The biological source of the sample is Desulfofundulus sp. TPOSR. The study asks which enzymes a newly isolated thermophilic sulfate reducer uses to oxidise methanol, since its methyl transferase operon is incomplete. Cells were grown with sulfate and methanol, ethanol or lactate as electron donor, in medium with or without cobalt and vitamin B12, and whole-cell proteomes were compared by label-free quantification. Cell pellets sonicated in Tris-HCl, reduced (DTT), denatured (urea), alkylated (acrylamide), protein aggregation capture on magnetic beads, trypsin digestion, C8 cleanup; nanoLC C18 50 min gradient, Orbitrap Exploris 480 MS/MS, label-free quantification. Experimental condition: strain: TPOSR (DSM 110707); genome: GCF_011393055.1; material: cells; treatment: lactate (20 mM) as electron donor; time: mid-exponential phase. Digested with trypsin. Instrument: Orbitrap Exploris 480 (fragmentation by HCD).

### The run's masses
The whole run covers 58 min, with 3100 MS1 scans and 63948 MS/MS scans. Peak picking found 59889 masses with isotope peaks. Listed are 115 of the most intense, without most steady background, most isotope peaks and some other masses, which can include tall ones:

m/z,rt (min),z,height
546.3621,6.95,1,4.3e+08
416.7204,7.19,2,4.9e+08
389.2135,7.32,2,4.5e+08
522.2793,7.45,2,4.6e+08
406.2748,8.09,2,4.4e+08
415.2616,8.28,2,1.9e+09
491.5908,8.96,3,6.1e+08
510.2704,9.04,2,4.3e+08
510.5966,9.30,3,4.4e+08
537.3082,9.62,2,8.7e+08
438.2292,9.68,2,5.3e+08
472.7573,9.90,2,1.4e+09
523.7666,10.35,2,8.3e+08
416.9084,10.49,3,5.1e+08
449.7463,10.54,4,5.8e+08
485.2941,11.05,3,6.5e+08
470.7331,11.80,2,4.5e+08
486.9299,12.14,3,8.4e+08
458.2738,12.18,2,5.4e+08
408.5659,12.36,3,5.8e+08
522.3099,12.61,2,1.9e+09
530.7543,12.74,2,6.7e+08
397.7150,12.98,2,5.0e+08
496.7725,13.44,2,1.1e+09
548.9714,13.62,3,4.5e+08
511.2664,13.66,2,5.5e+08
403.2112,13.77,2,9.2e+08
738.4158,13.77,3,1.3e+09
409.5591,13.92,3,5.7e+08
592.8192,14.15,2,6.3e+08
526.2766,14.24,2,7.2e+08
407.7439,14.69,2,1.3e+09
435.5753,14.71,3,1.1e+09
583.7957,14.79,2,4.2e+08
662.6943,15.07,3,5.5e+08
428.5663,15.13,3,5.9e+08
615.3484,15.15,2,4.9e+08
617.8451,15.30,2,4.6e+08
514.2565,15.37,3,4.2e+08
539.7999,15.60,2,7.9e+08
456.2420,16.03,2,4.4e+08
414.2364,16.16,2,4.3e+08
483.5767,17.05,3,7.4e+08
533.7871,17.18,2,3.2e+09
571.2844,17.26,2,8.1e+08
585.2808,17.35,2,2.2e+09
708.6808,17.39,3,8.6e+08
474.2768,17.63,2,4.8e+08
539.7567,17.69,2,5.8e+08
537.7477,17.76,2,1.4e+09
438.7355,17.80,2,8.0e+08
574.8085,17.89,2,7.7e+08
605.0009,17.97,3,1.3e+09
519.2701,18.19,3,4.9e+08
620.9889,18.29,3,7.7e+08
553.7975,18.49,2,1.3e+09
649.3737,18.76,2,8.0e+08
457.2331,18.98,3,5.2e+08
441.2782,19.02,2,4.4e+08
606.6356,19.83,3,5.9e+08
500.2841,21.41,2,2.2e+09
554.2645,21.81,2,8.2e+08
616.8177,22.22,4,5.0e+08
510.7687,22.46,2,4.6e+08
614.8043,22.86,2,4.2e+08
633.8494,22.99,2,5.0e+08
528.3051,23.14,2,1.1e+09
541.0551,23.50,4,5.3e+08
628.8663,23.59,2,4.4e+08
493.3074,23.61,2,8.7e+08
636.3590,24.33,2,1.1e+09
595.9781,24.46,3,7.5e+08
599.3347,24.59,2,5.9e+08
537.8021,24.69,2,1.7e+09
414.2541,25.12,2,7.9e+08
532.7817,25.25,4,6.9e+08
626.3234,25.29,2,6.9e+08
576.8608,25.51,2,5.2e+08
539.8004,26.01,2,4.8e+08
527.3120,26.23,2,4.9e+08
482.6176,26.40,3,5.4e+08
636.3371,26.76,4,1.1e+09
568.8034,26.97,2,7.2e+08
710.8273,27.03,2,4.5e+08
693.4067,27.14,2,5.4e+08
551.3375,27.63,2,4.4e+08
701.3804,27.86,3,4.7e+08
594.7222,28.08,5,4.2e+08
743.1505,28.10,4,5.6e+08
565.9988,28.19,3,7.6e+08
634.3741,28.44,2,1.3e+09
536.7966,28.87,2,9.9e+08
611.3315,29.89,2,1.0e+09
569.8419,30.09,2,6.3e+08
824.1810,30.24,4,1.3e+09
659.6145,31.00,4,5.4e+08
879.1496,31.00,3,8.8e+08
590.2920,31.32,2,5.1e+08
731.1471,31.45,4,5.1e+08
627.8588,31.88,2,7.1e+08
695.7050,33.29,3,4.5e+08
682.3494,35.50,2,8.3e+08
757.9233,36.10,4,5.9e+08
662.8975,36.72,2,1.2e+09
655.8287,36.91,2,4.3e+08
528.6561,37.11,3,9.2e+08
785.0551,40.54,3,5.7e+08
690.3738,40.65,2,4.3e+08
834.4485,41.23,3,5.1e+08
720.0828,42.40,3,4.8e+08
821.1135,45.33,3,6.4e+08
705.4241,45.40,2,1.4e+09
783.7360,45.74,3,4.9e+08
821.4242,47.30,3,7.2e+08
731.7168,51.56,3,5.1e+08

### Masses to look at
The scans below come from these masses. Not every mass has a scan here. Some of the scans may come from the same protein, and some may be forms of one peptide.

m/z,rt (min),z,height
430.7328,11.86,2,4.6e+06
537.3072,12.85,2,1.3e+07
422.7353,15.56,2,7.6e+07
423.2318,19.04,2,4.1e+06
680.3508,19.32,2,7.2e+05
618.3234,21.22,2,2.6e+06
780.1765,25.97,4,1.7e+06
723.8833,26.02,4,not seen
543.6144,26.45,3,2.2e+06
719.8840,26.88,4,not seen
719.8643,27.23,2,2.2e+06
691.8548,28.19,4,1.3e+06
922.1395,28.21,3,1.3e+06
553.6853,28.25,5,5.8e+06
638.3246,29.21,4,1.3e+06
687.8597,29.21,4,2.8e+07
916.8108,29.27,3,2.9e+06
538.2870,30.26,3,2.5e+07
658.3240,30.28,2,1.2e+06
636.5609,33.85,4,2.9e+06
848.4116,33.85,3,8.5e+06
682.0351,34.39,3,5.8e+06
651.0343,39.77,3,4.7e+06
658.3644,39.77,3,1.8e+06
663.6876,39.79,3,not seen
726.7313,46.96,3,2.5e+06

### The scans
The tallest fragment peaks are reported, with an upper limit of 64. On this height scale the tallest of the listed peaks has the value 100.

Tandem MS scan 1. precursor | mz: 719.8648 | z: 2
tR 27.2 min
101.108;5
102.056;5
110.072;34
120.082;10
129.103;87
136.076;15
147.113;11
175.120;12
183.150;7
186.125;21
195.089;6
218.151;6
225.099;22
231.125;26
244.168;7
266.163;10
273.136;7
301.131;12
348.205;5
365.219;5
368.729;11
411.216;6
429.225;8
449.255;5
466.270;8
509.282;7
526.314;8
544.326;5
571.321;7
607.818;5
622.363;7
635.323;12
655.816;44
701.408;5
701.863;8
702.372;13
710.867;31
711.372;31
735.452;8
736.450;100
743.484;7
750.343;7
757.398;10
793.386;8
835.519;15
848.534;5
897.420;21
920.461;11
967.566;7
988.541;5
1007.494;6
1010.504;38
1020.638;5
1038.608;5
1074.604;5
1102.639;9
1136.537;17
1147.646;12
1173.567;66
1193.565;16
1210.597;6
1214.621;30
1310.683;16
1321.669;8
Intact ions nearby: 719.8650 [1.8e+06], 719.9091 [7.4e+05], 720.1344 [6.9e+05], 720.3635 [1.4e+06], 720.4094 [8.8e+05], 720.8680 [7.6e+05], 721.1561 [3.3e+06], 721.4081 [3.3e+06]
Ion assignments: y1 +R 175.120; y5 635.323; y6 +D 750.343; y7 +F 897.420; y8 +L 1010.504; y9 +Y 1173.567; y10++ +H 655.816; b2 +KH 266.163; b3 +Y 429.225; b3-H2O 411.216; a1 101.108; precursor-H2O++ 710.867; imm. E 102.056; imm. H 110.072; imm. F 120.082; imm. Y 136.076; precursor-H2O++ isotope 711.372
Candidate: KHYLFDEMLSR (confident)

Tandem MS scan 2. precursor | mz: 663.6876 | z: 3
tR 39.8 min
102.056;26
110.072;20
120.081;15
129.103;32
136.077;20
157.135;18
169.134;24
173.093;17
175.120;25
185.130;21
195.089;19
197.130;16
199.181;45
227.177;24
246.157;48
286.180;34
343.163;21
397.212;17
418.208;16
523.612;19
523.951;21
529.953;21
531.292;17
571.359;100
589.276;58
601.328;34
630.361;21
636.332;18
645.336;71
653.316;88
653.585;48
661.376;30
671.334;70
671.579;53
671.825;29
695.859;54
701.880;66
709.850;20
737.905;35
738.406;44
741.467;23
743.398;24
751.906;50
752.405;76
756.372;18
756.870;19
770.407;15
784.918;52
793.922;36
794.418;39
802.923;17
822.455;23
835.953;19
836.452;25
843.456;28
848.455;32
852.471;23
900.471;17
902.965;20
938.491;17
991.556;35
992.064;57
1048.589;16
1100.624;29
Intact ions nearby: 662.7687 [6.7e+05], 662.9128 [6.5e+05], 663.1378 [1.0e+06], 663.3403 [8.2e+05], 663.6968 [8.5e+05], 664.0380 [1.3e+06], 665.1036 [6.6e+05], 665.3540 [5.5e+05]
Ion assignments: y1 +R 175.120; y5 571.359; y5++ 286.180; y7 +GI 741.467; y17++ 902.965; y18++ +A 938.491; b2 +IA 185.130; a2 157.135
Candidate: IALALQDGLEDAGIPVTVR, carrying a potassium ion in place of a proton (+37.956 Da) at an undetermined site (possible)

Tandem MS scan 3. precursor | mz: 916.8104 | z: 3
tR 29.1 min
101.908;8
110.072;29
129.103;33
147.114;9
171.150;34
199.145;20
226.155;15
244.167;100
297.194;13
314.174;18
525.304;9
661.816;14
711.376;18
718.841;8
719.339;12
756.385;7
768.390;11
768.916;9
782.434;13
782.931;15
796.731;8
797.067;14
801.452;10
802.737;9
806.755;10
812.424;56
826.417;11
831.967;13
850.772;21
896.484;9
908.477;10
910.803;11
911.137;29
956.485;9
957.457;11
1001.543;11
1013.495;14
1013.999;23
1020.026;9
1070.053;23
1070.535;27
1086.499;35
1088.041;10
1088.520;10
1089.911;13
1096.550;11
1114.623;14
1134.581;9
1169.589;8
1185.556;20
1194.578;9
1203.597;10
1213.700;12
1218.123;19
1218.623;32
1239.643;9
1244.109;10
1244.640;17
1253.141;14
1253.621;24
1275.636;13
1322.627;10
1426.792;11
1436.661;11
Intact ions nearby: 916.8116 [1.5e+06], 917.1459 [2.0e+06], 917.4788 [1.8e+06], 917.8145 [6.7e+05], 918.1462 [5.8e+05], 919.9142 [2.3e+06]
Ion assignments: y1 +K 147.114; y2 +P 244.167; y7 711.376; y8 +D 826.417; y9 +M 957.457; y10 +E 1086.499; y11 +V 1185.556; y12 +H 1322.627; y12++ 661.816; y13 +N 1436.661; y13++ 718.841; y18++ 1013.495; y21++ +AKI 1169.589; y22++ +P 1218.123; y22+++ 812.424; y23++ +D 1275.636; b2 +VV 199.145; b3 +D 314.174; b9 1001.543; b10 +L 1114.623; b11 +V 1213.700; b13 +VN 1426.792; b14++ +H 782.434; b15++ +V 831.967; b16++ +E 896.484; b19++ +MDH 1088.041; b22++ +SGS 1203.597; b23++ +V 1253.141; y1-H2O 129.103; y2-H2O 226.155; b22-H2O++ 1194.578; b23-H2O++ 1244.109; a2 171.150; precursor-H2O+++ 910.803; precursor-NH3+++ 911.137; int(PAK) 297.194; int(PAKID) 525.304; imm. H 110.072; y13++ isotope 719.339; b14++ isotope 782.931; y18++ isotope 1013.999; y22++ isotope 1218.623
Candidate: VVDPAKIDYLVVNHVEMDHSGSVPK (confident)

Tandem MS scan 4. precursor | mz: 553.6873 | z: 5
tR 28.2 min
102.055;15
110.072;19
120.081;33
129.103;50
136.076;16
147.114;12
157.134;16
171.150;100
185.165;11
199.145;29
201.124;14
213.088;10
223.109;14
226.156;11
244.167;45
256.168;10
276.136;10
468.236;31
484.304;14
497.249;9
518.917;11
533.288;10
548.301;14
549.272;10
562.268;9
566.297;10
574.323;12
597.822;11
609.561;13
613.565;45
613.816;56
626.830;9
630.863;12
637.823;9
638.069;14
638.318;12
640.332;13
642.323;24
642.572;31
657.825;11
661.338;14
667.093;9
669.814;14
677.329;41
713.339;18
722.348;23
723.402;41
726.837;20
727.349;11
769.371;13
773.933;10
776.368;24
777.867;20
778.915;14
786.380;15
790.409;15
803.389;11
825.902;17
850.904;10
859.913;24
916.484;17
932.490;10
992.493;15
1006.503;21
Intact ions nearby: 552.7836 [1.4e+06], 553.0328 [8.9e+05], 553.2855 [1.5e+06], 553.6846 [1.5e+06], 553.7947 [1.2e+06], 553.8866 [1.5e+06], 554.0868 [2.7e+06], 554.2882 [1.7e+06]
Relative to scan 3, this peptide measures about 15.99 Da heavier. The peaks in common include that scan's b2, y1 and y2. Moved by the same mass, divided by the ion's charge: scan 3's y12++ to 669.814, y13++ to 726.837.
Ion assignments: y1 +K 147.114; y2 +P 244.167; y6 574.323; y12++ 669.814; y13++ +N 726.837; y14++ +V 776.368; y15++ +V 825.902; b2 +VV 199.145; y1-H2O 129.103; y2-H2O 226.156; a2 171.150; imm. E 102.055; imm. H 110.072; imm. Y 136.076
Candidate: VVDPAKIDYLVVNHVEM(+15.99)DHSGSVPK (probable)

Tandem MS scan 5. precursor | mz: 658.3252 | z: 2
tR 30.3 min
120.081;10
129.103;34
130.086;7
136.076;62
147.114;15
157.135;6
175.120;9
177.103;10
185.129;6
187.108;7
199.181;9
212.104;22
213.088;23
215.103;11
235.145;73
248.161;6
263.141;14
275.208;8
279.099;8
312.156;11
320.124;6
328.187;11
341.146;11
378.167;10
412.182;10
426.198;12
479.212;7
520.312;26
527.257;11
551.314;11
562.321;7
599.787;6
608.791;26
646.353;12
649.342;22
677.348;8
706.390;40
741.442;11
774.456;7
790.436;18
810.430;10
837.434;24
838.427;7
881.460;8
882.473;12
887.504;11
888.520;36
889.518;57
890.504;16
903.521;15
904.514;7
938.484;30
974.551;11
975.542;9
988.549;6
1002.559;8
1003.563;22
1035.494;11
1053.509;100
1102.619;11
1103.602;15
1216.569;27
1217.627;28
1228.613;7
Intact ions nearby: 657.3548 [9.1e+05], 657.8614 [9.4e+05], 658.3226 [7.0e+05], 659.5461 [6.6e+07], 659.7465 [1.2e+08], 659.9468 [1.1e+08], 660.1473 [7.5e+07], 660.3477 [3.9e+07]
Ion assignments: y1 +K 147.114; y2 +K 275.208; y5 +GST 520.312; y6 +W 706.390; y7 +M 837.434; y8 +T 938.484; y9 +D 1053.509; y9++ 527.257; y10 +Y 1216.569; y10++ 608.791; b2 +VY 263.141; b3 +D 378.167; b4 +T 479.212; y1-H2O 129.103; y1-NH3 130.086; y9-H2O 1035.494; y10-H2O++ 599.787; a2 235.145; int(YD) 279.099; imm. Y 136.076
Candidate: VYDTMWGSTKK (confident)

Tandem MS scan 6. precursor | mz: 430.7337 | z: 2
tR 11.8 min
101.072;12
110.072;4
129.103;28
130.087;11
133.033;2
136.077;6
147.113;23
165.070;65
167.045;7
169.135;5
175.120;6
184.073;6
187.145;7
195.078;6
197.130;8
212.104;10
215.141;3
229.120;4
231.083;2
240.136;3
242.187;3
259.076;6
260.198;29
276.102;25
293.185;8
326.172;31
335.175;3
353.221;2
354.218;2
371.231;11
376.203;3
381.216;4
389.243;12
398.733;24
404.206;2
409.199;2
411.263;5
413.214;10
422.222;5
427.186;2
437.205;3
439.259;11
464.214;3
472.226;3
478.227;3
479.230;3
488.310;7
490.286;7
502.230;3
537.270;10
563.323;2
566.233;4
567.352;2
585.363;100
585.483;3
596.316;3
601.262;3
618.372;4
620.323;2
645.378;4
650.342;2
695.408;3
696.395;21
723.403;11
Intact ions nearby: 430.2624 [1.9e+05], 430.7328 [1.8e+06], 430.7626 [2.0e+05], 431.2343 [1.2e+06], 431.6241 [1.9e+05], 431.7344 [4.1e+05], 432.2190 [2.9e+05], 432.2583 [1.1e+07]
Ion assignments: y1 +K 147.113; y2 +I 260.198; y3 +E 389.243; y4 +V 488.310; y5 +P 585.363; y5++ 293.185; b2 +M(+15.99)Q 276.102; b4 +PV 472.226; b5 +E 601.262; y1-H2O 129.103; y1-NH3 130.087; y2-H2O 242.187; y3-H2O 371.231; y5-H2O 567.352; y6-H2O 695.408; y6-NH3 696.395; b2-CH4SO 212.104; b2-NH3 259.076; b5-CH4SO 537.270; precursor-CH4SO++ 398.733; precursor-NH3++ 422.222; int(PV-CO) 169.135; int(PV) 197.130; int(VE) 229.120; int(PVE) 326.172; int(PVEI) 439.259; imm. Q 101.072
Candidate: M(+15.99)QPVEIK (confident)

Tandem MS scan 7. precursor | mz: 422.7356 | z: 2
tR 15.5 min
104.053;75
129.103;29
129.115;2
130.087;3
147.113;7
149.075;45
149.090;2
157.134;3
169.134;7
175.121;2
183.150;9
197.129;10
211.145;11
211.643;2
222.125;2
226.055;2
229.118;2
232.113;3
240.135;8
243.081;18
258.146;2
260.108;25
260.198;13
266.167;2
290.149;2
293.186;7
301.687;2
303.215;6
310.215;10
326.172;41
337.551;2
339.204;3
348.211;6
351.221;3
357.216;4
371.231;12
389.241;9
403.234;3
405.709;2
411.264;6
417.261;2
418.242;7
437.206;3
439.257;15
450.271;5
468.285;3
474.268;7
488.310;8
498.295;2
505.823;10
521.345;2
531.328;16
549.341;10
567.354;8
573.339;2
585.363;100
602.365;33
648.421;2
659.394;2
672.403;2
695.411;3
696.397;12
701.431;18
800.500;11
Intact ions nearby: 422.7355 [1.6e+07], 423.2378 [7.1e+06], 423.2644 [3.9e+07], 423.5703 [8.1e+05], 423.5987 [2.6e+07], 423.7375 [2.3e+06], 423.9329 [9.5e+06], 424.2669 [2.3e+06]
Compared with scan 6, this peptide measures about 16.00 Da lighter. Shared peaks include that scan's y1, y2, y3, y4, y5 and y5++. Moved by the same mass: that scan's b2 to 260.108.
Ion assignments: y1 +K 147.113; y2 +I 260.198; y3 +E 389.241; y4 +V 488.310; y5 +P 585.363; y5++ 293.186; y6++ +Q 357.216; b2 +MQ 260.108; y1-H2O 129.103; y1-NH3 130.087; y3-H2O 371.231; y5-H2O 567.354; y6-H2O 695.411; y6-NH3 696.397; y6-H2O++ 348.211; b2-NH3 243.081; a2 232.113; int(PV-CO) 169.134; int(PV) 197.129; int(VE) 229.118; int(PVE) 326.172; int(PVEI) 439.257; imm. M 104.053
Candidate: MQPVEIK (confident)
Looks chimeric with: EKPLVVALDRK, 3+, precursor 423.27. Ions: b2 258.146; y2 303.215; y3 418.242; b4 468.285; y4 531.328; y5 602.365; y6 701.431; y7 800.500

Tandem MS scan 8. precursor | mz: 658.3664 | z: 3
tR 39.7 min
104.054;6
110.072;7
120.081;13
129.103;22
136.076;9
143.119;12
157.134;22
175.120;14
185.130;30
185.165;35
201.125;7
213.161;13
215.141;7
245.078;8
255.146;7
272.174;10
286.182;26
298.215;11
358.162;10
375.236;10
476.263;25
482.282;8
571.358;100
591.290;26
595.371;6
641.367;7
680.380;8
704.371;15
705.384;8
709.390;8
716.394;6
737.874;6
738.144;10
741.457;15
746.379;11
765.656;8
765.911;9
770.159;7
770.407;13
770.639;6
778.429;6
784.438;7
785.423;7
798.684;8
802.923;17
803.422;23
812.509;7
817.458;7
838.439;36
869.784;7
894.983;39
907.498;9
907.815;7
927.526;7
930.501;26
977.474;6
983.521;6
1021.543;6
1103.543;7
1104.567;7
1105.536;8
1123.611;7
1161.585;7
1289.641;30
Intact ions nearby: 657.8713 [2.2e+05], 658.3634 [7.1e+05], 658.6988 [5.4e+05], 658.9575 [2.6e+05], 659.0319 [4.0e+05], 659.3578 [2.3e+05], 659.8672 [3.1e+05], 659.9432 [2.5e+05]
Ion assignments: y1 +R 175.120; y3 +TV 375.236; y5 +PV 571.358; y5++ 286.182; y7 +GI 741.457; y8 +A 812.509; y9 +D 927.526; y14++ 746.379; y15++ +L 802.923; y16++ +A 838.439; y17++ +L 894.983; y18++ +A 930.501; b2 +IA 185.130; b3 +L 298.215; b11 1161.585; b13 +AG 1289.641; y14-NH3++ 737.874; a2 157.134; int(VT) 201.125; int(ED) 245.078; int(LED) 358.162; y15++ isotope 803.422
Candidate: IALALQDGLEDAGIPVTVR and a sodium ion in place of a proton (+21.982 Da), position not fixed by the fragments (probable)

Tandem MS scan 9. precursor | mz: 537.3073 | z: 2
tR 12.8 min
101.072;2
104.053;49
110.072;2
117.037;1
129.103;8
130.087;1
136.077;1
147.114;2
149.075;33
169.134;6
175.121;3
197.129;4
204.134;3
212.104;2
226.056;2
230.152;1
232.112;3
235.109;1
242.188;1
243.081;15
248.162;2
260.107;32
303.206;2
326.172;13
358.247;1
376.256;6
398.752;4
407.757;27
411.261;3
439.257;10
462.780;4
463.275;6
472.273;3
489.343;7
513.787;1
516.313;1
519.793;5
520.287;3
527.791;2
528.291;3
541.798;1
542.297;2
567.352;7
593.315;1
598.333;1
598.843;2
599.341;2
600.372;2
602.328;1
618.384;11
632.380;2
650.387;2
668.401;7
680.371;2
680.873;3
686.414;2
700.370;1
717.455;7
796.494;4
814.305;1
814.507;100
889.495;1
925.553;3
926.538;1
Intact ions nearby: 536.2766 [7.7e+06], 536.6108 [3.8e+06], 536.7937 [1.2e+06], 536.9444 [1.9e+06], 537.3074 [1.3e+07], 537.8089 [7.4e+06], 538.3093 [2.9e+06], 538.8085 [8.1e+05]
Compared with scan 7, this peptide measures about 229.14 Da heavier. Shared peaks include that scan's b2 and y1. Moved by the same mass, divided by the ion's charge: that scan's y2 to 489.343 (y4 here), y3 to 618.384 (y5 here), y4 to 717.455 (y6 here), y5 to 814.507 (y7 here), y5++ to 407.757 (y7++ here).
Ion assignments: y1 +K 147.114; y2 +T 248.162; y3 +K 376.256; y4 +I 489.343; y5 +E 618.384; y6 +V 717.455; y7 +P 814.507; y7++ 407.757; b2 +MQ 260.107; y1-H2O 129.103; y1-NH3 130.087; y2-H2O 230.152; y3-H2O 358.247; y5-H2O 600.372; y7-H2O 796.494; y7-H2O++ 398.752; y8-H2O++ 462.780; y8-NH3++ 463.275; b2-NH3 243.081; a2 232.112; int(PV-CO) 169.134; int(PV) 197.129; int(IK) 242.188; int(PVE) 326.172; int(PVEI) 439.257; int(PVEIK) 567.352; int(PVEIKT) 668.401; imm. Q 101.072; imm. M 104.053
Candidate: MQPVEIKTK (confident)

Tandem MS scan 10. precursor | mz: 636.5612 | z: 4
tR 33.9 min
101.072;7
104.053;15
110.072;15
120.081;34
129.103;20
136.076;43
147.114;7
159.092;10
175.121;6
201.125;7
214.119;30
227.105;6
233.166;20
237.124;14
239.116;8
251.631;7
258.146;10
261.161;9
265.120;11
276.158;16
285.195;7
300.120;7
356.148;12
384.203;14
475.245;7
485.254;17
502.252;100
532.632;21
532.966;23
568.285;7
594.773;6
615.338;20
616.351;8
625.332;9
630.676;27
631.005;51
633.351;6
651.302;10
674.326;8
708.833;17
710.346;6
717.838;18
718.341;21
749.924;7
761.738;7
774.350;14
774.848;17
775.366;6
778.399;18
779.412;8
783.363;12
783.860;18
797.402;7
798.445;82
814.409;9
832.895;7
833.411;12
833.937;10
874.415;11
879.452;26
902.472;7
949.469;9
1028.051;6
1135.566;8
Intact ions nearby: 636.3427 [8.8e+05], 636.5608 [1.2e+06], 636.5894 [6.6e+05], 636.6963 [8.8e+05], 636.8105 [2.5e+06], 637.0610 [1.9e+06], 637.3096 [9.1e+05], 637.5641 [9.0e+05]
Ion assignments: y1 +K 147.114; y2 +E 276.158; y4 +PE 502.252; y4++ 251.631; y5 +I 615.338; y6 +Y 778.399; y7 +T 879.452; b3 +FVH 384.203; b4 +T 485.254; b8 949.469; b8++ 475.245; b9 +W 1135.566; b9++ 568.285; b11++ +PD 674.326; b12++ +S 717.838; b13++ +M 783.363; b14++ +V 832.895; y1-H2O 129.103; y2-H2O 258.146; b12-H2O++ 708.833; b13-H2O++ 774.350; b15-H2O++ 874.415; int(VT) 201.125; int(PE) 227.105; int(TY-CO) 237.124; int(HT) 239.116; int(TY) 265.120; int(PDS) 300.120; int(PEE) 356.148; imm. M 104.053; imm. H 110.072; imm. F 120.081; imm. Y 136.076; imm. W 159.092; b12++ isotope 718.341; b13-H2O++ isotope 774.848; b13++ isotope 783.860
Candidate: FVHTPMVHWPDSMVTYIPEEK (confident)

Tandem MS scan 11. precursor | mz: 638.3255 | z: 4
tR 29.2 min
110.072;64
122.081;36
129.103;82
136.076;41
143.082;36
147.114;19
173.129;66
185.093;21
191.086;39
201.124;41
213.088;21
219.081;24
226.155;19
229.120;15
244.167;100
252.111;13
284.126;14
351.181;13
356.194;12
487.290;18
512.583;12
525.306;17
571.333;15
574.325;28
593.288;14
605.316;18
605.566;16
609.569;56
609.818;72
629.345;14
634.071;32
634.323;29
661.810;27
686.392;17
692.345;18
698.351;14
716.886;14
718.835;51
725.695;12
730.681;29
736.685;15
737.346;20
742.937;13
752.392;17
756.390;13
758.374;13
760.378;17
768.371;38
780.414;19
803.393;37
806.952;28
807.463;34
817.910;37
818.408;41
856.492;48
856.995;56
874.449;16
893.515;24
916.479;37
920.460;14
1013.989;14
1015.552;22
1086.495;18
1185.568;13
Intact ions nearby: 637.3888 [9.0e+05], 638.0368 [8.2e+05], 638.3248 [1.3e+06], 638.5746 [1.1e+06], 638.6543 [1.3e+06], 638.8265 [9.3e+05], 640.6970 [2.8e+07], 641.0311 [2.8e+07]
Relative to scan 3, this peptide measures about 198.14 Da lighter. The peaks in common include scan 3's y1, y2, y10, y11, y12++ and y13++. Moved by the same mass: that scan's b9 to 803.393 (b7 here), b10 to 916.479 (b8 here), b11 to 1015.552 (b9 here).
Ion assignments: y1 +K 147.114; y2 +P 244.167; y5 +GSV 487.290; y6 +S 574.325; y7++ +H 356.194; y10 +EMD 1086.495; y11 +V 1185.568; y11++ 593.288; y12++ +H 661.810; y13++ +N 718.835; y14++ +V 768.371; y14+++ 512.583; y15++ +V 817.910; y16++ +L 874.449; y20+++ 756.390; y22++++ +PA 609.569; b2 +DP 213.088; b3 +A 284.126; b5 +KI 525.306; b7 +DY 803.393; b8 +L 916.479; b9 +V 1015.552; b16++ 920.460; b20+++ 736.685; y1-H2O 129.103; y2-H2O 226.155; a2 185.093; precursor-NH3++++ 634.071; int(ID-CO) 201.124; int(ID) 229.120; int(NH) 252.111; int(VNH) 351.181; imm. H 110.072; imm. Y 136.076; y22++++ isotope 609.818; precursor-NH3++++ isotope 634.323; y15++ isotope 818.408
Candidate: DPAKIDYLVVNHVEMDHSGSVPK (confident)

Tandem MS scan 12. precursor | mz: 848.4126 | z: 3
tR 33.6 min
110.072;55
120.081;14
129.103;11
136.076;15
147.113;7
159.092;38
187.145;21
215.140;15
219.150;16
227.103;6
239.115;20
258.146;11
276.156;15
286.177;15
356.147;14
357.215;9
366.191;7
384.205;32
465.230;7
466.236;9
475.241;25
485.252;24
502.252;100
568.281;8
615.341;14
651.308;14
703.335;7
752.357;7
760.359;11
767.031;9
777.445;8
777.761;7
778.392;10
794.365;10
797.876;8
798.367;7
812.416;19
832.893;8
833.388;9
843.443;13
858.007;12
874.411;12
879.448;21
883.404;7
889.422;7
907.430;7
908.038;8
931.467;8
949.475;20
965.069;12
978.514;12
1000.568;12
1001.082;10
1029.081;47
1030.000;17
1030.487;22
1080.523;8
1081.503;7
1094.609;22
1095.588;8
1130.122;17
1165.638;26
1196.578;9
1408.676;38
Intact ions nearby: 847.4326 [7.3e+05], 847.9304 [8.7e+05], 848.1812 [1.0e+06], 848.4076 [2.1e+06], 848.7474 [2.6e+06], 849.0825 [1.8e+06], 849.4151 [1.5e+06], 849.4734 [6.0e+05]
Same neutral mass as scan 10, at another charge and at about the same time. Recurring here: that scan's b8++, b9++, b14++, y1, y2, y4, y5 and y7.
Ion assignments: y1 +K 147.113; y2 +E 276.156; y4 +PE 502.252; y5 +I 615.341; y7 +TY 879.448; y8 +V 978.514; y12 1408.676; y13++ +W 797.876; y17++ 1030.000; y18++ +T 1080.523; b3 +FVH 384.205; b4 +T 485.252; b7 +PMV 812.416; b8 +H 949.475; b8++ 475.241; b9++ +W 568.281; b14++ 832.893; y1-H2O 129.103; y2-H2O 258.146; y15-NH3++ 907.430; b3-H2O 366.191; b8-H2O 931.467; b8-H2O++ 466.236; b15-H2O++ 874.411; a2 219.150; int(PE) 227.103; int(HT) 239.115; int(PEE) 356.147; int(PMVH) 465.230; int(PMVHW) 651.308; imm. H 110.072; imm. F 120.081; imm. Y 136.076; imm. W 159.092; b14++ isotope 833.388
Candidate: FVHTPMVHWPDSMVTYIPEEK (confident)

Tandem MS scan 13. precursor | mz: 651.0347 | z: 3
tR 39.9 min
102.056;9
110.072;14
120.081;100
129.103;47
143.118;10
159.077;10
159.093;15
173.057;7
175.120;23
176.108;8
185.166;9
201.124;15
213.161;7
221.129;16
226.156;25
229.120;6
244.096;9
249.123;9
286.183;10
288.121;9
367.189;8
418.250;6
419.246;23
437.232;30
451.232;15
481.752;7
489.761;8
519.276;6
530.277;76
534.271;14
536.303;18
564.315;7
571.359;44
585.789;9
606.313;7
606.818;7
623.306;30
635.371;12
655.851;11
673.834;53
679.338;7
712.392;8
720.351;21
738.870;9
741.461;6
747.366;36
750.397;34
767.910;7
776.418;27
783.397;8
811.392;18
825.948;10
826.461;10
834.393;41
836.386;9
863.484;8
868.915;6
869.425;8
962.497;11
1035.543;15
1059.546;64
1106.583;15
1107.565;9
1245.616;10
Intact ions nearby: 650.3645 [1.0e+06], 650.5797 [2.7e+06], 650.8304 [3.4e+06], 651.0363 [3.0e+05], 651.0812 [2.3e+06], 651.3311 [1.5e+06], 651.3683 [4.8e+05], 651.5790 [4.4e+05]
Compared with scan 8, the neutral mass is about 22.00 Da lighter. Shared peaks include scan 8's y1, y5, y5++ and y7.
Ion assignments: y1 +R 175.120; y5 571.359; y5++ 286.183; y7 +GI 741.461; y15-NH3++ 783.397; imm. E 102.056
Candidate: IALALQDGLEDAGIPVTVR (possible)
Looks chimeric with: WLHVVDLDGAFTGEPKNWDMIR, 4+, precursor 650.58. Ions: y3 419.246; b3 437.232; y4 534.271; b5 635.371; y5 720.351; b6 750.397; y6 834.393; y8 1059.546

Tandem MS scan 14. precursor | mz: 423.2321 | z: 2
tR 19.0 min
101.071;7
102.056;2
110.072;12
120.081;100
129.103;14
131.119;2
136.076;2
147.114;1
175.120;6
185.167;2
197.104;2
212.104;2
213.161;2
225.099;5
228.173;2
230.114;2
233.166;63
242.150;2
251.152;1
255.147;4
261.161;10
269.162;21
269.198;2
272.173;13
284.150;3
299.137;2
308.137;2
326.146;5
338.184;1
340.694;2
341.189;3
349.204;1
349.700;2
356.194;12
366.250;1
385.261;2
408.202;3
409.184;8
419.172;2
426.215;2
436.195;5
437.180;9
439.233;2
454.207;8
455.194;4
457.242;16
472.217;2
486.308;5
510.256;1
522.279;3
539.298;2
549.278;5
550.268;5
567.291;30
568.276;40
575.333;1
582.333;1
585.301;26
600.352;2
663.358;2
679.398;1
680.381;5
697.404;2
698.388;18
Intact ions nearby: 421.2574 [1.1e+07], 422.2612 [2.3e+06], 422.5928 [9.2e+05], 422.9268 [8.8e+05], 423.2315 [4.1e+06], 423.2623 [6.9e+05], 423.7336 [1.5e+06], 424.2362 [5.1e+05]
Ion assignments: y2 +HI 269.162; y3 +S 356.194; y4 +T 457.242; y5 +Q 585.301; y6 +L 698.388; y6++ 349.700; b2 +FL 261.161; y2-H2O 251.152; y3-H2O 338.184; y4-H2O 439.233; y5-H2O 567.291; y5-NH3 568.276; y5-H2O++ 284.150; y6-H2O 680.381; y6-H2O++ 340.694; a2 233.166; int(SH-CO) 197.104; int(QT-H2O) 212.104; int(SH) 225.099; int(QT) 230.114; int(LQ) 242.150; int(TSH-H2O) 308.137; int(TSH) 326.146; int(QTSH) 454.207; imm. Q 101.071; imm. H 110.072; imm. F 120.081
Candidate: FLQTSHI (confident)

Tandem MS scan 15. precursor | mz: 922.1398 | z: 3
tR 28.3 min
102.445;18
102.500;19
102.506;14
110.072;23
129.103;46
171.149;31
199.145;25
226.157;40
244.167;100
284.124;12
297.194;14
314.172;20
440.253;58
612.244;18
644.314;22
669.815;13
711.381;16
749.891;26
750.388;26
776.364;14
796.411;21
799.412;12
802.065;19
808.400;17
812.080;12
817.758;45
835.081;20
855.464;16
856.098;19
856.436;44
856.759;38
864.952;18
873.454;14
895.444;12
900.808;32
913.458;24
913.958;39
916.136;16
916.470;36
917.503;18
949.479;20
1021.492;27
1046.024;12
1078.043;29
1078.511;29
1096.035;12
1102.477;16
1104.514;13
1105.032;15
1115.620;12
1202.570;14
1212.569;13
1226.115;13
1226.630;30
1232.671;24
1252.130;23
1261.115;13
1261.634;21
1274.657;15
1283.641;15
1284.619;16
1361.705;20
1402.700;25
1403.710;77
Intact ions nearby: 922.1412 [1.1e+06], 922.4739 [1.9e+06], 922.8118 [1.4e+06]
The same neutral mass as scan 4, at another charge and at about the same time. Recurring here: that scan's b2, y2, y12++ and y14++.
Ion assignments: y2 +PK 244.167; y7 711.381; y10 +EM(+15.99)D 1102.477; y12++ +HV 669.815; y14++ +VN 776.364; y18++ 1021.492; y19++ +I 1078.043; y22++ +PAK 1226.115; y22+++ 817.758; y23++ +D 1283.641; y23+++ 856.098; b2 +VV 199.145; b3 +D 314.172; b19++ 1096.035; b23++ 1261.115; y1-H2O 129.103; y2-H2O 226.157; y8-H2O 808.400; b22-H2O++ 1202.570; b23-H2O++ 1252.130; a2 171.149; precursor-CH4SO+++ 900.808; precursor-H2O+++ 916.136; precursor-NH3+++ 916.470; int(DPA) 284.124; int(PAK) 297.194; imm. H 110.072; y23+++ isotope 856.436
Candidate: VVDPAKIDYLVVNHVEM(+15.99)DHSGSVPK (probable)

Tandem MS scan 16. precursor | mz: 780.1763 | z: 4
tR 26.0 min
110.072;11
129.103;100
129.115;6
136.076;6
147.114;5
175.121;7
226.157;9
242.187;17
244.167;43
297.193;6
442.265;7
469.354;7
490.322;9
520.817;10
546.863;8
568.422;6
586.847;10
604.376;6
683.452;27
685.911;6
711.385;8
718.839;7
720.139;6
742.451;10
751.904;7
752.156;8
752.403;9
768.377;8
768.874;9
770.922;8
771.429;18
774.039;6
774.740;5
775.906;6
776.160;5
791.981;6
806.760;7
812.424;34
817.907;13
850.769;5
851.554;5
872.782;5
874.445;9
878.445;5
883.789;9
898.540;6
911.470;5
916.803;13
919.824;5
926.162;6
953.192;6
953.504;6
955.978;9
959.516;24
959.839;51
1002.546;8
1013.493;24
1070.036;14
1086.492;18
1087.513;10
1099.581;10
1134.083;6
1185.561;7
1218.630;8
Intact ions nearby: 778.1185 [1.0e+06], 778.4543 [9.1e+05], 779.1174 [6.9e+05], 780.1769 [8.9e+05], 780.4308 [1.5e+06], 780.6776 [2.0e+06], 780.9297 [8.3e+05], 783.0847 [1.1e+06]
Against scan 3, the neutral mass is about 369.27 Da heavier. Shared peaks include scan 3's y1, y2, y7, y10, y11, y13++, y18++ and y22+++. Moved by the same mass: scan 3's b2 to 568.422 (b5 here), b3 to 683.452 (b6 here).
Ion assignments: y1 +K 147.114; y2 +P 244.167; y7 711.385; y10 +EMD 1086.492; y11 +V 1185.561; y13++ +NH 718.839; y14++ +V 768.377; y15++ +V 817.907; y16++ +L 874.445; y17++ +Y 955.978; y18++ +D 1013.493; y19++ +I 1070.036; y20++ +K 1134.083; y22+++ +PA 812.424; y23+++ +D 850.769; y24+++ +V 883.789; y25+++ +V 916.803; y26+++ +K 959.516; y27++++ +K 751.904; b2 +IK 242.187; b4 +KV 469.354; b5 +V 568.422; b6 +D 683.452; b9++ +PAK 490.322; b10++ +I 546.863; b11++ +D 604.376; b12++ +Y 685.911; b13++ +L 742.451; b14++ +V 791.981; b16++ +VN 898.540; y1-H2O 129.103; y2-H2O 226.157; int(PAK) 297.193; int(KVVD) 442.265; imm. H 110.072; imm. Y 136.076; y27++++ isotope 752.156; y27++++ 2nd isotope 752.403; y14++ isotope 768.874
Candidate: IKKVVDPAKIDYLVVNHVEMDHSGSVPK (confident)

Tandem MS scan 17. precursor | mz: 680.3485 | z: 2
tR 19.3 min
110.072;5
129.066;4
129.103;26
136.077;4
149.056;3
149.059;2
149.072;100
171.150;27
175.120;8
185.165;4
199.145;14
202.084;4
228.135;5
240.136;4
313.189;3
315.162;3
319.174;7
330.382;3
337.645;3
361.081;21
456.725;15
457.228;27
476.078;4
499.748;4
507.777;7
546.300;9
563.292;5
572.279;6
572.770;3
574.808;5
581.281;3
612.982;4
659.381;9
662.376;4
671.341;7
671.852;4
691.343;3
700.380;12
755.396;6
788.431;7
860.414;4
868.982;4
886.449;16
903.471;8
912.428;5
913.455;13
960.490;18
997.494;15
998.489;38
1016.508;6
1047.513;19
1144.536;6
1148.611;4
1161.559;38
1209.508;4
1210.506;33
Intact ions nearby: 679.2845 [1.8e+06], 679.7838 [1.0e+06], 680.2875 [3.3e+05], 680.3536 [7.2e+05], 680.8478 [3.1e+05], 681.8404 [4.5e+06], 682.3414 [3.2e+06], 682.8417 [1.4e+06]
Ion assignments: y1 +R 175.120; y3 +GS 319.174; y5 +NI 546.300; y6 +L 659.381; y7 +E 788.431; y8 +D 903.471; y9 +G 960.490; y10 +S 1047.513; y11 +N 1161.559; y11++ 581.281; b2 +VV 199.145; b3 +N 313.189; b6 +SGD 572.279; y11-NH3 1144.536; y11-NH3++ 572.770; a2 171.150; precursor-H2O++ 671.341
Candidate: VVNSGDELNIGSR (confident)

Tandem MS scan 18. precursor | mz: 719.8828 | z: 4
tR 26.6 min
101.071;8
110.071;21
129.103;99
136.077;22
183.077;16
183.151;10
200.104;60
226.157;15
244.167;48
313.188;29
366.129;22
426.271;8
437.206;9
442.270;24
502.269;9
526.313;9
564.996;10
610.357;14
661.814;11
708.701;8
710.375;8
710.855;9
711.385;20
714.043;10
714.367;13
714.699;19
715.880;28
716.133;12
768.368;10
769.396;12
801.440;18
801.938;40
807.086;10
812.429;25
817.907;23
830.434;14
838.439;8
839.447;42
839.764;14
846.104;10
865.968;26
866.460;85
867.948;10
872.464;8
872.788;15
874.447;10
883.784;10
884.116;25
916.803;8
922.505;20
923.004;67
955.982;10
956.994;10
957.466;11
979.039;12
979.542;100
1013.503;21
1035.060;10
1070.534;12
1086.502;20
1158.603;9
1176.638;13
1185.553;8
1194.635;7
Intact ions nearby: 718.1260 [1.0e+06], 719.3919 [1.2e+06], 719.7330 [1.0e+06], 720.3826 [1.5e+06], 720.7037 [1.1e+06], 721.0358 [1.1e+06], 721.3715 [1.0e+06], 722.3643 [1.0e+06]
Relative to scan 3, this peptide measures about 128.09 Da heavier. Shared peaks include scan 3's y2, y7, y10, y11, y12++, y18++ and y22+++. Shifted by that mass: scan 3's b3 to 442.270 (b4 here).
Ion assignments: y2 +PK 244.167; y7 711.385; y10 +EMD 1086.502; y11 +V 1185.553; y12++ +H 661.814; y14++ +VN 768.368; y15++ +V 817.907; y16++ +L 874.447; y17++ +Y 955.982; y18++ +D 1013.503; y22+++ 812.429; y24+++ +VD 883.784; y25+++ +V 916.803; b4 442.270; b6 +PA 610.357; b8++ +KI 426.271; y1-H2O 129.103; y2-H2O 226.157; int(VVN) 313.188; imm. H 110.071; imm. Y 136.077; y24+++ isotope 884.116
Candidate: KVVDPAKIDYLVVNHVEMDHSGSVPK (confident)

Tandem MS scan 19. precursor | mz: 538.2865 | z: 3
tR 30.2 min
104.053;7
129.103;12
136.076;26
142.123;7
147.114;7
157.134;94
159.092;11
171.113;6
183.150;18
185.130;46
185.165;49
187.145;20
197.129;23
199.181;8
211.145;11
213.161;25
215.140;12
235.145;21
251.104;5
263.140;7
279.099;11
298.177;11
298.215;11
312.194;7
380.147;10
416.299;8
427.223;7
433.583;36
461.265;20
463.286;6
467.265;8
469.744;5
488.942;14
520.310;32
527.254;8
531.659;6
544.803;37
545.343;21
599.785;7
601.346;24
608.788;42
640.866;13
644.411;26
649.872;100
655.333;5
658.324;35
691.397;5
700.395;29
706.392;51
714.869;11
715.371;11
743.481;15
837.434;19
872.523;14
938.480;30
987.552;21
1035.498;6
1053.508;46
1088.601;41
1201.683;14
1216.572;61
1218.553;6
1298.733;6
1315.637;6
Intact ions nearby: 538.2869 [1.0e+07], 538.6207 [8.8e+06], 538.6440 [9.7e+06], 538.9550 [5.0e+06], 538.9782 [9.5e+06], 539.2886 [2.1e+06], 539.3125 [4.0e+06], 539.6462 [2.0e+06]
Against scan 5, this peptide measures about 297.20 Da heavier. The two peak together, so the shorter may have broken off the longer in the ion source. Shared peaks include scan 5's y5, y6, y7, y8, y9, y9++, y10 and y10++.
Ion assignments: y1 +K 147.114; y4 +STK 463.286; y5 +G 520.310; y6 +W 706.392; y7 +M 837.434; y8 +T 938.480; y8++ 469.744; y9 +D 1053.508; y9++ 527.254; y10 +Y 1216.572; y10++ 608.788; y11 +V 1315.637; y11++ 658.324; y12++ +I 714.869; b2 +AL 185.130; b3 +I 298.215; y1-H2O 129.103; y9-H2O 1035.498; y10-H2O++ 599.785; a2 157.134; int(IV-CO) 185.165; int(IV) 213.161; int(VY-CO) 235.145; int(YD-CO) 251.104; int(VY) 263.140; int(YD) 279.099; int(YDT) 380.147; imm. M 104.053; imm. Y 136.076; imm. W 159.092; y12++ isotope 715.371
Candidate: ALIVYDTMWGSTKK (confident)
Looks chimeric with: LTTPLTDEVVEKLR, 3+, precursor 538.64. Ions: b2 215.140; y3 416.299; y4 545.343; y5 644.411; y6 743.481; y7 872.523; y8 987.552; y9 1088.601; y10 1201.683; y11 1298.733

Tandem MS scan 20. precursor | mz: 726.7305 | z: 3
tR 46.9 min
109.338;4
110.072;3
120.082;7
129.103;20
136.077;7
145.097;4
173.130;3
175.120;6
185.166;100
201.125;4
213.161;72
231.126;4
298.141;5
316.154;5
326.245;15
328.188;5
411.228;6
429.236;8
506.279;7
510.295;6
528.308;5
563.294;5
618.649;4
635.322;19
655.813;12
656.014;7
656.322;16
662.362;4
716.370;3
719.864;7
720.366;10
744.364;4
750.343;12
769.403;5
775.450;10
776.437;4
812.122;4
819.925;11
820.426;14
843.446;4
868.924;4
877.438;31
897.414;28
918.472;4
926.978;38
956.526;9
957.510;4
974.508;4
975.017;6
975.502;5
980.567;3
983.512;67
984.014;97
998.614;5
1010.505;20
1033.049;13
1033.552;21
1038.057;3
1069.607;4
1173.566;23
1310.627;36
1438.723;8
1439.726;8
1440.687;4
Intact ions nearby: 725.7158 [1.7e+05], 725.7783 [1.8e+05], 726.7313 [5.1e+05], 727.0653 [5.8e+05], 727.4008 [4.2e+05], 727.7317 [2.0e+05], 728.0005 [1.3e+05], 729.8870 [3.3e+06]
Against scan 1, the neutral mass is about 739.45 Da heavier. The peaks in common include that scan's y1, y5, y6, y7, y8, y9 and y10++.
Ion assignments: y1 +R 175.120; y4 +MLS 506.279; y5 +E 635.322; y6 +D 750.343; y7 +F 897.414; y8 +L 1010.505; y9 +Y 1173.566; y10 +H 1310.627; y10++ 655.813; y11 +K 1438.723; y11++ 719.864; y12++ +V 769.403; y13++ +T 819.925; y14++ +D 877.438; y15++ +V 926.978; y16++ +L 983.512; y16+++ 656.014; y17++ +V 1033.049; b2 +IV 213.161; b3 +L 326.245; y14-NH3++ 868.924; y16-H2O++ 974.508; a2 185.166; int(TV-CO) 173.130; int(TV) 201.125; int(VDT-H2O) 298.141; int(VDT) 316.154; int(LVD) 328.188; int(LVDT) 429.236; imm. H 110.072; imm. F 120.082; imm. Y 136.077; y11++ isotope 720.366; y13++ isotope 820.426; y16-H2O++ isotope 975.017; y16++ isotope 984.014; y17++ isotope 1033.552; y11 isotope 1439.726
Candidate: IVLVDTVKHYLFDEMLSR (confident)

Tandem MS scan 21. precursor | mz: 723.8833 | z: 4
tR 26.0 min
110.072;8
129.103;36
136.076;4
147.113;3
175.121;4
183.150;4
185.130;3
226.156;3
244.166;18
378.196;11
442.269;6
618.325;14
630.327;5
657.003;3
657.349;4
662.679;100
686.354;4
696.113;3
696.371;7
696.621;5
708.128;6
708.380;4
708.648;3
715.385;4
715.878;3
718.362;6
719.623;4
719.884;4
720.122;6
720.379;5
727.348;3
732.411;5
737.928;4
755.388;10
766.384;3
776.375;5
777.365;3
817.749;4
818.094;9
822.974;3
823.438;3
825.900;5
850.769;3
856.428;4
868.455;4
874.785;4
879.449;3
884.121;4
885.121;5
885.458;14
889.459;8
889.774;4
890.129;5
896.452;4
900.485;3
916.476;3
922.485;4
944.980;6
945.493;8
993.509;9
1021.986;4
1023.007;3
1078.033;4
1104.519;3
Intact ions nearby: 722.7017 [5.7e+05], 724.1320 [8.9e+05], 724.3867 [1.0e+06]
Against scan 18, the neutral mass is about 16.00 Da heavier. Recurring here: scan 18's b4 and y2. Moved by the same mass, divided by the ion's charge: scan 18's y14++ to 776.375, y15++ to 825.900, y22+++ to 817.749.
Ion assignments: y1 +K 147.113; y2 +P 244.166; y14++ 776.375; y15++ +V 825.900; y19++ 1078.033; y22+++ +PAK 817.749; b4 442.269; b23+++ 850.769; y1-H2O 129.103; y2-H2O 226.156; precursor-NH3++++ 719.623; imm. H 110.072; imm. Y 136.076
Candidate: KVVDPAKIDYLVVNHVEM(+15.99)DHSGSVPK (probable)

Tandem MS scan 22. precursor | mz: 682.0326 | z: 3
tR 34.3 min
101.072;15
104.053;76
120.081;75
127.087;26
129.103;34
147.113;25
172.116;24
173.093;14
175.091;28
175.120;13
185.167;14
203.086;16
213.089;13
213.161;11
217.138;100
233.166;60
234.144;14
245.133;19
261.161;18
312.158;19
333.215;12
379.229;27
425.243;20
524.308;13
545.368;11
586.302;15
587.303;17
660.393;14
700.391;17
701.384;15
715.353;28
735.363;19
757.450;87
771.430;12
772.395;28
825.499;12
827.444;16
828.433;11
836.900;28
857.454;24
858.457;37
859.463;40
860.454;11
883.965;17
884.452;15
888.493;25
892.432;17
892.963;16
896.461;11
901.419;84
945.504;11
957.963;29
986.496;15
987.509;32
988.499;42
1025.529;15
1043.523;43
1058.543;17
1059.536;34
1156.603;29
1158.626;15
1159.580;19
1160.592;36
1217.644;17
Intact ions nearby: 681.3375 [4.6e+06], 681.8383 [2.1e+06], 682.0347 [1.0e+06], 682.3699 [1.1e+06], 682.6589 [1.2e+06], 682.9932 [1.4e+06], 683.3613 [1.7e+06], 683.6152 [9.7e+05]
Ion assignments: y1 +K 147.113; y2 +S 234.144; y3 +V 333.215; y5 +VL 545.368; y6 +D 660.393; y7 +P 757.450; y7++ 379.229; y8 +M 888.493; y11 +SEI 1217.644; y15++ 828.433; b2 +FL 261.161; b7 827.444; b9 +SE 1043.523; b10 +I 1156.603; y1-H2O 129.103; y16-NH3++ 883.965; b8-H2O 896.461; a2 233.166; int(PDV) 312.158; int(PDVL) 425.243; int(PDVLV) 524.308; imm. Q 101.072; imm. M 104.053; imm. F 120.081
Candidate: FLQTSHISEIMPDVLVSK (confident)

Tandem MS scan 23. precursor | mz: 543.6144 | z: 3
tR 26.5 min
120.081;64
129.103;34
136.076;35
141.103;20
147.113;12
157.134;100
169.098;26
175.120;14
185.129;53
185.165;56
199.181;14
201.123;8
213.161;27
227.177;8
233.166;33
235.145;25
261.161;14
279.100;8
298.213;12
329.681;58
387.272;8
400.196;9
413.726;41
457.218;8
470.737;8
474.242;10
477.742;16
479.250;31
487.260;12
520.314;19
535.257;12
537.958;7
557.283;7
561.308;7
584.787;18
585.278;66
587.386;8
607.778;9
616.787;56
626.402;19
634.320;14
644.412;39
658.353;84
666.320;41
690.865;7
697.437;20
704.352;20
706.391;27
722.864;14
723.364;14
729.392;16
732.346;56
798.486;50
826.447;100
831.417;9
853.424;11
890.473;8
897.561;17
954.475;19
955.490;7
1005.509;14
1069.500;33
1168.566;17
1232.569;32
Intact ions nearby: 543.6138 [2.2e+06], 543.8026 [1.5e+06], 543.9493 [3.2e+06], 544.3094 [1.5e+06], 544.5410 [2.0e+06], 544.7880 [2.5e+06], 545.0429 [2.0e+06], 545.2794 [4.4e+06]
Compared with scan 19, this peptide measures about 15.98 Da heavier. Recurring here: scan 19's b2, b3, y1, y5 and y6. Shifted by that mass, divided by the ion's charge: that scan's y7 to 853.424, y8 to 954.475, y8++ to 477.742, y9 to 1069.500, y9++ to 535.257.
Ion assignments: y1 +K 147.113; y5 520.314; y6 +W 706.391; y7 +M(+15.99) 853.424; y8 +T 954.475; y8++ 477.742; y9 +D 1069.500; y9++ 535.257; y10 +Y 1232.569; y10++ 616.787; y11++ +V 666.320; y12++ +I 722.864; b2 +AL 185.129; b3 +I 298.213; y1-H2O 129.103; y8-CH4SO 890.473; y9-CH4SO 1005.509; y10-CH4SO 1168.566; y10-CH4SO++ 584.787; y10-H2O++ 607.778; y11-CH4SO++ 634.320; y12-CH4SO++ 690.865; a2 157.134; imm. Y 136.076; y12++ isotope 723.364
Candidate: ALIVYDTM(+15.99)WGSTKK (probable)

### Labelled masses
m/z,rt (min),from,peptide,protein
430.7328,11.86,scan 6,M(+15.99)QPVEIK,Flavorubredoxin (A0A1M6G5M6)
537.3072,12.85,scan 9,MQPVEIKTK,Flavorubredoxin (A0A1M6G5M6)
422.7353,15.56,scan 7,MQPVEIK,Flavorubredoxin (A0A1M6G5M6)
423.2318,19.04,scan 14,FLQTSHI,Flavorubredoxin (A0A1M6G5M6)
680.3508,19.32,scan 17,VVNSGDELNIGSR,Flavorubredoxin (A0A1M6G5M6)
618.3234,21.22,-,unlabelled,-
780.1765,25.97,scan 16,IKKVVDPAKIDYLVVNHVEMDHSGSVPK,Flavorubredoxin (A0A1M6G5M6)
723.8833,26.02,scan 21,KVVDPAKIDYLVVNHVEM(+15.99)DHSGSVPK,Flavorubredoxin (A0A1M6G5M6)
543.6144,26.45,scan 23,ALIVYDTM(+15.99)WGSTKK,Flavorubredoxin (A0A1M6G5M6)
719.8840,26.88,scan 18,KVVDPAKIDYLVVNHVEMDHSGSVPK,Flavorubredoxin (A0A1M6G5M6)
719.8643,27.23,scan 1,KHYLFDEMLSR,Flavorubredoxin (A0A1M6G5M6)
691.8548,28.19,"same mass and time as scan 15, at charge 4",VVDPAKIDYLVVNHVEM(+15.99)DHSGSVPK,Flavorubredoxin (A0A1M6G5M6)
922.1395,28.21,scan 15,VVDPAKIDYLVVNHVEM(+15.99)DHSGSVPK,Flavorubredoxin (A0A1M6G5M6)
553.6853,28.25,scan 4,VVDPAKIDYLVVNHVEM(+15.99)DHSGSVPK,Flavorubredoxin (A0A1M6G5M6)
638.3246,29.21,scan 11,DPAKIDYLVVNHVEMDHSGSVPK,Flavorubredoxin (A0A1M6G5M6)
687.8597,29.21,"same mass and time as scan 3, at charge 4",VVDPAKIDYLVVNHVEMDHSGSVPK,Flavorubredoxin (A0A1M6G5M6)
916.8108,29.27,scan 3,VVDPAKIDYLVVNHVEMDHSGSVPK,Flavorubredoxin (A0A1M6G5M6)
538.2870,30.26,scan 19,ALIVYDTMWGSTKK,Flavorubredoxin (A0A1M6G5M6)
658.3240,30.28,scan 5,VYDTMWGSTKK,Flavorubredoxin (A0A1M6G5M6)
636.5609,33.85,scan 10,FVHTPMVHWPDSMVTYIPEEK,Flavorubredoxin (A0A1M6G5M6)
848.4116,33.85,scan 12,FVHTPMVHWPDSMVTYIPEEK,Flavorubredoxin (A0A1M6G5M6)
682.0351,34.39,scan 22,FLQTSHISEIMPDVLVSK,Flavorubredoxin (A0A1M6G5M6)
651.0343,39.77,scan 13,IALALQDGLEDAGIPVTVR (uncertain),"Flavorubredoxin (A0A1M6G5M6), if the peptide is right"
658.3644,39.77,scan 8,"IALALQDGLEDAGIPVTVR plus a sodium ion in place of a proton (+21.982 Da), site not determined",Flavorubredoxin (A0A1M6G5M6)
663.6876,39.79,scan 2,"IALALQDGLEDAGIPVTVR and a potassium ion in place of a proton (+37.956 Da), position not fixed by the fragments (only a guess)","Flavorubredoxin (A0A1M6G5M6), if the peptide is right"
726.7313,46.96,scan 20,IVLVDTVKHYLFDEMLSR,Flavorubredoxin (A0A1M6G5M6)

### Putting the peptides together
- Scans 1, 3, 4, 5, 6, 7, 8, 9, 10, 11, 12, 14, 15, 16, 17, 18, 19, 20, 21, 22 and 23: 15 peptides of Flavorubredoxin (SAMN02745219_01640, A0A1M6G5M6, Desulfofundulus thermosubterraneus). These scans cover residues 1-9, 44-89, 121-133, 137-157 and 249-299 of its 390 residues. Scans 2 and 13 may belong here too.